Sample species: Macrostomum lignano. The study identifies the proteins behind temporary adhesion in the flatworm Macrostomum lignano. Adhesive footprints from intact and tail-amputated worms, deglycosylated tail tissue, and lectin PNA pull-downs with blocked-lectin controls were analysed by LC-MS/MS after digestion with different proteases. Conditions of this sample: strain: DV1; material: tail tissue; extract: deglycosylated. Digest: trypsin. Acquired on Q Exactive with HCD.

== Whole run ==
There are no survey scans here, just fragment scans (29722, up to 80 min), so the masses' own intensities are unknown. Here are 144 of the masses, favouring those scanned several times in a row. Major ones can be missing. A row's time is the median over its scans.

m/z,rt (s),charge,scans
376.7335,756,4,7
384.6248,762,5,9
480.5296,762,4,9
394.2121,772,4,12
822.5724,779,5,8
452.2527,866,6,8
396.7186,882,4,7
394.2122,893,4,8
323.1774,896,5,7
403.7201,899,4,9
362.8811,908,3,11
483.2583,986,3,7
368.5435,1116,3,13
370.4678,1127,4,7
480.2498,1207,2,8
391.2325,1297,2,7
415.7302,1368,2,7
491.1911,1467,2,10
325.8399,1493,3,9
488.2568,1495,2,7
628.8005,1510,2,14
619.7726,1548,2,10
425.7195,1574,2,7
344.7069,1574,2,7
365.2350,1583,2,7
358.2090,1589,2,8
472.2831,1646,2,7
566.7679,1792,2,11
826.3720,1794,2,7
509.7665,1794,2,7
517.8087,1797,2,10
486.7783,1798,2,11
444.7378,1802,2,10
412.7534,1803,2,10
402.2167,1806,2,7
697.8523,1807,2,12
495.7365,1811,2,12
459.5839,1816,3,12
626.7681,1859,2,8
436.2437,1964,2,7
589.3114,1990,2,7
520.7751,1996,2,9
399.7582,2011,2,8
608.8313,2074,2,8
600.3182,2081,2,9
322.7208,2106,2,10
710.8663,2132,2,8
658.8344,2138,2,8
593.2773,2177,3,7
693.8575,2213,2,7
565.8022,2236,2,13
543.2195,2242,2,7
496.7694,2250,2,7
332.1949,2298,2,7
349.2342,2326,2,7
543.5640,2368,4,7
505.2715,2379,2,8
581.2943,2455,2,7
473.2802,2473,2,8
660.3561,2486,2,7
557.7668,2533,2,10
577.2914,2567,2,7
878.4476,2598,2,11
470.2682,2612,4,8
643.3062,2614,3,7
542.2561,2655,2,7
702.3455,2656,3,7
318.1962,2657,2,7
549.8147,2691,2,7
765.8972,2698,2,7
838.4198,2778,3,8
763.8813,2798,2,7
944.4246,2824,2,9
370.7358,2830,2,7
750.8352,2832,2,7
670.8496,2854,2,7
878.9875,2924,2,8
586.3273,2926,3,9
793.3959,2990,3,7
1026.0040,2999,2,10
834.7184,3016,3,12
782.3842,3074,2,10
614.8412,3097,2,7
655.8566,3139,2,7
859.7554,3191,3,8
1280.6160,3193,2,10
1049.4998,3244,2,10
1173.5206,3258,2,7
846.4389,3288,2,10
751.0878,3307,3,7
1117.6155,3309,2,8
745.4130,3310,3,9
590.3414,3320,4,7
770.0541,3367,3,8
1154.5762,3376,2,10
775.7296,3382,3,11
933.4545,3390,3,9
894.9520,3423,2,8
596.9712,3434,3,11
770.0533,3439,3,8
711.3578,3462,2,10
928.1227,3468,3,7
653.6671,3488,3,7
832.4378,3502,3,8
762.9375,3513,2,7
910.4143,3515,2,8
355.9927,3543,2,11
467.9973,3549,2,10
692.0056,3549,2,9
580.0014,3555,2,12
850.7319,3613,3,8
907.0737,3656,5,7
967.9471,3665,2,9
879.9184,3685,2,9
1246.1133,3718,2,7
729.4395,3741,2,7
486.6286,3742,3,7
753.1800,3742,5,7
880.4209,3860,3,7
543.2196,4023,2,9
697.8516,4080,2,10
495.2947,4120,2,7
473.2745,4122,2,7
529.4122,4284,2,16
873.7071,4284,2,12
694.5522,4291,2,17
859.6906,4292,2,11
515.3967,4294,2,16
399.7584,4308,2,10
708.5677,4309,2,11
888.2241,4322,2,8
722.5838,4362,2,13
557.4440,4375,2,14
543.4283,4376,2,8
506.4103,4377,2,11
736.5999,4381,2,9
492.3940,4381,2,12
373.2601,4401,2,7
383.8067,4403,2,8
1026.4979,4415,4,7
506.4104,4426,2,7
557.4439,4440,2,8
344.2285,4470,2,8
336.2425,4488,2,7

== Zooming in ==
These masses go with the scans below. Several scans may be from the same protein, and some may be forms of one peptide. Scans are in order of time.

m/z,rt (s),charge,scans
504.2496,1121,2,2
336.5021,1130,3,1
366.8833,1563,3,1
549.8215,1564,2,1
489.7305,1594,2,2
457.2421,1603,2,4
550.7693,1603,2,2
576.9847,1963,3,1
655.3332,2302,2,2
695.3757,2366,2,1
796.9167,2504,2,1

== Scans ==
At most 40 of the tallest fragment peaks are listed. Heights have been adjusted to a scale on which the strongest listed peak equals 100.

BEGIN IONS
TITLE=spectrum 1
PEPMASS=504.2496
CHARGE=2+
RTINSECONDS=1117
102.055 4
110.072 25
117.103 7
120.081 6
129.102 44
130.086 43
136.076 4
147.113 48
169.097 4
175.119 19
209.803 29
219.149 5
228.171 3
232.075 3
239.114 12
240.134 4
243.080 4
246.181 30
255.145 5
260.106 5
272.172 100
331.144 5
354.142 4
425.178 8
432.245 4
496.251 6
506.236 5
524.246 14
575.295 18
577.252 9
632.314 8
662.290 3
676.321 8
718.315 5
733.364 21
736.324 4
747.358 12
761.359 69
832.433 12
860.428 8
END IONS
Best hit: HTDAVPDPR, probability 0.99
Peak identities: 175.119 y1 | 272.172 y2 | 239.114 b2 | 354.142 b3 | 425.178 b4 | 524.246 b5 | 736.324 b7 | 255.145 y2-17 | 506.236 b5-18 | 718.315 b7-18 | 496.251 a5 | 110.072 Imm-H

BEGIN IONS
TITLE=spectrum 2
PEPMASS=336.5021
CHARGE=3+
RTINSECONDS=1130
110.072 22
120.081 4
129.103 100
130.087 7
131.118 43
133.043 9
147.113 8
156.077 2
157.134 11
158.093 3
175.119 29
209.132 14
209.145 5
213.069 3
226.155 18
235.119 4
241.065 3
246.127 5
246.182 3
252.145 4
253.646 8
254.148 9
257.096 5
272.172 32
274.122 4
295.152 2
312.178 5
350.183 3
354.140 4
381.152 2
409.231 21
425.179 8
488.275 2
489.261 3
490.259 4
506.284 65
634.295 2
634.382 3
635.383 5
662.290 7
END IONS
The same neutral mass as scan 1, at another charge and at about the same time. Recurring here: scan 1's b3, b4, y1 and y2.
Best hit: HTDAVPDPR, probability 0.95
Peak identities: 175.119 y1 | 272.172 y2 | 354.140 b3 | 425.179 b4 | 158.093 y1-17 | 110.072 Imm-H

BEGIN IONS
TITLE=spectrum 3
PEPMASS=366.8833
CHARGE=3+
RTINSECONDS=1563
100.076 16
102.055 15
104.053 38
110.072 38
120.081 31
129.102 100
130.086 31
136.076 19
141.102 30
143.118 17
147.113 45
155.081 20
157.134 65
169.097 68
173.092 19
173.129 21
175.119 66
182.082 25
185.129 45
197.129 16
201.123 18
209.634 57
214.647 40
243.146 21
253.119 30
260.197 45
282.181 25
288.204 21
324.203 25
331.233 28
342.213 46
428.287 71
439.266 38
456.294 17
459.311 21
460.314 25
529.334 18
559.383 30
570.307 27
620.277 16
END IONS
Best hit: NKVPMTPALK, probability 0.99
Peak identities: 147.113 y1 | 260.197 y2 | 331.233 y3 | 428.287 y4 | 214.647 y4^2 | 529.334 y5 | 243.146 b2 | 342.213 b3 | 439.266 b4 | 570.307 b5 | 129.102 y1-18 | 130.086 y1-17 | 324.203 b3-18 | 282.181 int PAL | 104.053 Imm-M

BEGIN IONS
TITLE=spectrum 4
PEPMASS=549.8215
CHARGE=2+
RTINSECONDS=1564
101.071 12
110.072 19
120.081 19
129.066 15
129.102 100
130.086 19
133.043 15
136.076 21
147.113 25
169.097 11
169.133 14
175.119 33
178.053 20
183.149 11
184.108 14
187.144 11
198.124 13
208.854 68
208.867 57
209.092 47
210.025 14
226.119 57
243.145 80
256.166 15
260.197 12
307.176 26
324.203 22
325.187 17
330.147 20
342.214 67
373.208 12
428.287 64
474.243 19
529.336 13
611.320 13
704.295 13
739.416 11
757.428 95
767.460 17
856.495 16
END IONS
Same neutral mass as scan 3, in a different charge state and at about the same time. Shared peaks include that scan's b2, b3, y1, y2, y4 and y5.
Best hit: NKVPMTPALK, probability 0.99
Peak identities: 147.113 y1 | 260.197 y2 | 428.287 y4 | 529.336 y5 | 757.428 y7 | 856.495 y8 | 243.145 b2 | 342.214 b3 | 129.102 y1-18 | 130.086 y1-17 | 256.166 y5-18^2 | 739.416 y7-18 | 226.119 b2-17 | 324.203 b3-18 | 325.187 b3-17 | 169.097 int PA | 330.147 int PMT | 611.320 int PMTPAL

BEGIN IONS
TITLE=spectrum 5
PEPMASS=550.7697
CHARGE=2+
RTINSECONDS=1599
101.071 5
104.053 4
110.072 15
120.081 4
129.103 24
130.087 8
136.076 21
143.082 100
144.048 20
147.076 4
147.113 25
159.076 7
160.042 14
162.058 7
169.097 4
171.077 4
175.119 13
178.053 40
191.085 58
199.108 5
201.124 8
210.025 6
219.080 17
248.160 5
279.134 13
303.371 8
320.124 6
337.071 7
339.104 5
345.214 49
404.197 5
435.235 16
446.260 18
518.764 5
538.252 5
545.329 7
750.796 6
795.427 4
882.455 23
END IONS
Best hit: SMSSYVTPTK, probability 0.99
Peak identities: 147.113 y1 | 248.160 y2 | 345.214 y3 | 446.260 y4 | 545.329 y5 | 795.427 y7 | 882.455 y8 | 219.080 b2 | 129.103 y1-18 | 130.087 y1-17 | 191.085 a2 | 199.108 int TP | 201.124 int VT | 104.053 Imm-M | 136.076 Imm-Y

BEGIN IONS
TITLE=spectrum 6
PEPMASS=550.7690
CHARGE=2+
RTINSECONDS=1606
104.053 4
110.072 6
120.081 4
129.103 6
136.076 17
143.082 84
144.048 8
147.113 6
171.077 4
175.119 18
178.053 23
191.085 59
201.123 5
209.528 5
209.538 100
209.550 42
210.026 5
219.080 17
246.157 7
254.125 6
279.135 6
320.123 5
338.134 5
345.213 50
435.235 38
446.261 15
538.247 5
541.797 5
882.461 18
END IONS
The same precursor as scan 5 and at about the same time. Recurring here: scan 5's b2, y1, y3, y4 and y8.
Best hit: SMSSYVTPTK, probability 0.90
Peak identities: 147.113 y1 | 345.213 y3 | 446.261 y4 | 882.461 y8 | 219.080 b2 | 129.103 y1-18 | 191.085 a2 | 320.123 int SSY-18 | 338.134 int SSY | 104.053 Imm-M | 136.076 Imm-Y

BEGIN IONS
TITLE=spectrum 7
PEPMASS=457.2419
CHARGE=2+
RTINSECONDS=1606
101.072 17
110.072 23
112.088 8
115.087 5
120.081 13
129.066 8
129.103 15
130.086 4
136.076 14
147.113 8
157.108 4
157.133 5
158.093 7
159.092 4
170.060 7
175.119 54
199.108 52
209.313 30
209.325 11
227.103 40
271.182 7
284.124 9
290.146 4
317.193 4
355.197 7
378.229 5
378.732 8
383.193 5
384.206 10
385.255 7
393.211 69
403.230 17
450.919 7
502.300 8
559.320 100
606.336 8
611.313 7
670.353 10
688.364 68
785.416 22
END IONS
Best hit: GAPEGVLDR, probability 0.99
Peak identities: 175.119 y1 | 290.146 y2 | 403.230 y3 | 502.300 y4 | 559.320 y5 | 688.364 y6 | 785.416 y7 | 393.211 y7^2 | 129.066 b2 | 157.108 y1-18 | 158.093 y1-17 | 670.353 y6-18 | 384.206 y7-18^2 | 101.072 a2 | 199.108 int PE-28 | 227.103 int PE | 284.124 int PEG | 383.193 int PEGV | 112.088 Imm-R-17

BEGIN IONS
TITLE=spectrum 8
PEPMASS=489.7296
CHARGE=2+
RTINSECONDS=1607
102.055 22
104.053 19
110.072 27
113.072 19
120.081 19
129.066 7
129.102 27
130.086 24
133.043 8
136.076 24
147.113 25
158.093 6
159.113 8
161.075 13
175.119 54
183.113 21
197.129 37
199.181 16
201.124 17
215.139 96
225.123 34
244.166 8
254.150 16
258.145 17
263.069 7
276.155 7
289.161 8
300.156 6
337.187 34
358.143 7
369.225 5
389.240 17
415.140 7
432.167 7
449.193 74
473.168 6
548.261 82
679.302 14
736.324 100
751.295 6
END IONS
Best hit: ELGMVC[Carbamidomethyl]NR, probability 0.99
Peak identities: 175.119 y1 | 289.161 y2 | 449.193 y3 | 548.261 y4 | 679.302 y5 | 736.324 y6 | 300.156 b3 | 158.093 y1-17 | 432.167 y3-17 | 225.123 b2-18 | 102.055 a1 | 215.139 a2 | 104.053 Imm-M | 133.043 Imm-C(cam)

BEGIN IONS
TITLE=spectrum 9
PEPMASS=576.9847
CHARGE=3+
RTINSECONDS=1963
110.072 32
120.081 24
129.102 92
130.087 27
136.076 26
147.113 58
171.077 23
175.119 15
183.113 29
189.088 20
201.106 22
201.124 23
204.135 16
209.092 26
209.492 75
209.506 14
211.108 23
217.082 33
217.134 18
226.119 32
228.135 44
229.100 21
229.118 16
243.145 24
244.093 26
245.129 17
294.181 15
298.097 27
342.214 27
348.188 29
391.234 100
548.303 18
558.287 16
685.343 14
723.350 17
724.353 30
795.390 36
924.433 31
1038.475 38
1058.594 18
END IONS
Against scan 4, the neutral mass is about 630.30 Da heavier. Shared peaks include that scan's b2, b3 and y1. Shifted by that mass: scan 4's y4 to 1058.594 (y9 here).
Best hit: NKVPMTPALKEEIMK, probability 0.90
Peak identities: 147.113 y1 | 391.234 y3 | 1058.594 y9 | 243.145 b2 | 342.214 b3 | 129.102 y1-18 | 130.087 y1-17 | 226.119 b2-17

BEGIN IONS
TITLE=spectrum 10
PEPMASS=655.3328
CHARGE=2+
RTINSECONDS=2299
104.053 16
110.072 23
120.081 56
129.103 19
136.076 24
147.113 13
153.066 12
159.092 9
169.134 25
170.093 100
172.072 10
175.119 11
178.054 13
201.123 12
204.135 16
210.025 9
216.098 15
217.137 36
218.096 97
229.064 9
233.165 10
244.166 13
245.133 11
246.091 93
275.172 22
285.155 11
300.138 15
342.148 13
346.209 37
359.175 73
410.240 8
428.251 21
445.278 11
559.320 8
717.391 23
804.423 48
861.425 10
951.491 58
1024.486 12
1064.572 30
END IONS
Best hit: NMLFSGTNVAAGK, probability 0.99
Peak identities: 147.113 y1 | 204.135 y2 | 275.172 y3 | 346.209 y4 | 445.278 y5 | 559.320 y6 | 717.391 y8 | 804.423 y9 | 951.491 y10 | 1064.572 y11 | 246.091 b2 | 359.175 b3 | 129.103 y1-18 | 428.251 y5-17 | 229.064 b2-17 | 342.148 b3-17 | 218.096 a2 | 216.098 int TN | 217.137 int ML-28 | 245.133 int ML | 285.155 int NVA | 104.053 Imm-M | 120.081 Imm-F

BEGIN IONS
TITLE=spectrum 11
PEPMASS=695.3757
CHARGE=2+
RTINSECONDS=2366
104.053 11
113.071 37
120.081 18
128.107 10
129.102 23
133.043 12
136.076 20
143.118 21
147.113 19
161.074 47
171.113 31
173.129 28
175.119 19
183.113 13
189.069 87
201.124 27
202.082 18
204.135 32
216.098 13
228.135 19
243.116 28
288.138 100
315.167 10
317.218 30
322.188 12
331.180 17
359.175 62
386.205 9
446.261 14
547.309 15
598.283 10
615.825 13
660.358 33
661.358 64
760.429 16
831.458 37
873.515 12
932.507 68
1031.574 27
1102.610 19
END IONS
Best hit: GMVAVTGINTEIGK, probability 0.99
Peak identities: 147.113 y1 | 204.135 y2 | 317.218 y3 | 446.261 y4 | 547.309 y5 | 661.358 y6 | 831.458 y8 | 932.507 y9 | 1031.574 y10 | 1102.610 y11 | 189.069 b2 | 288.138 b3 | 359.175 b4 | 129.102 y1-18 | 161.074 a2 | 331.180 a4 | 143.118 int VA-28 | 171.113 int VA | 173.129 int VT-28 | 183.113 int VT-18 | 201.124 int VT | 216.098 int NT | 228.135 int IN | 386.205 int TGIN | 104.053 Imm-M

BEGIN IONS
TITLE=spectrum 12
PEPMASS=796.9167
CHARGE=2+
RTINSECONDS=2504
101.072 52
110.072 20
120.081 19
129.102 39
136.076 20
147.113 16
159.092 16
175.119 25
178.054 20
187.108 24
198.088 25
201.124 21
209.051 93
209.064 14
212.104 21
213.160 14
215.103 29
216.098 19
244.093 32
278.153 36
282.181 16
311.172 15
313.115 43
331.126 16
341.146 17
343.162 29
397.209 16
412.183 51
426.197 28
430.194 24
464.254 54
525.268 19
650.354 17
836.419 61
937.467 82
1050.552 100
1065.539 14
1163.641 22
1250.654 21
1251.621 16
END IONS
Best hit: VDQSILTGESVSVMK, probability 0.99
Peak identities: 147.113 y1 | 278.153 y2 | 464.254 y4 | 650.354 y6 | 836.419 y8 | 937.467 y9 | 1050.552 y10 | 1163.641 y11 | 215.103 b2 | 343.162 b3 | 430.194 b4 | 129.102 y1-18 | 412.183 b4-18 | 525.268 b5-18 | 187.108 a2 | 198.088 int QS-18 | 201.124 int SI | 216.098 int QS | 244.093 int DQ | 313.115 int DQS-18 | 331.126 int DQS | 101.072 Imm-Q

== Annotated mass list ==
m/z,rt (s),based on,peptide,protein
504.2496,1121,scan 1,HTDAVPDPR,Calcium-transporting ATPase (A0A267G669)
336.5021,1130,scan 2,HTDAVPDPR,Calcium-transporting ATPase (A0A267G669)
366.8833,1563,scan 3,NKVPMTPALK,Calcium-transporting ATPase (A0A267G669)
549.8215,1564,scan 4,NKVPMTPALK,Calcium-transporting ATPase (A0A267G669)
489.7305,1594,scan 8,ELGMVC[Carbamidomethyl]NR,Calcium-transporting ATPase (A0A267G669)
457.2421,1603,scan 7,GAPEGVLDR,Calcium-transporting ATPase (A0A267G669)
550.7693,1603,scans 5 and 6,SMSSYVTPTK,Calcium-transporting ATPase (A0A267G669)
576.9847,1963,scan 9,NKVPMTPALKEEIMK,Calcium-transporting ATPase (A0A267G669)
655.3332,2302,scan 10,NMLFSGTNVAAGK,Calcium-transporting ATPase (A0A267G669)
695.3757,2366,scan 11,GMVAVTGINTEIGK,Calcium-transporting ATPase (A0A267G669)
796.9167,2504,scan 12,VDQSILTGESVSVMK,Calcium-transporting ATPase (A0A267G669)

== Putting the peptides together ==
- Scans 1, 2, 3, 4, 5, 6, 7, 8, 9, 10, 11 and 12: 9 peptides of Calcium-transporting ATPase (BOX15_Mlig019375g6, A0A267G669). These scans cover residues 175-198, 206-218, 221-234, 465-472, 492-501, 514-522 and 531-545 of its 1000 residues.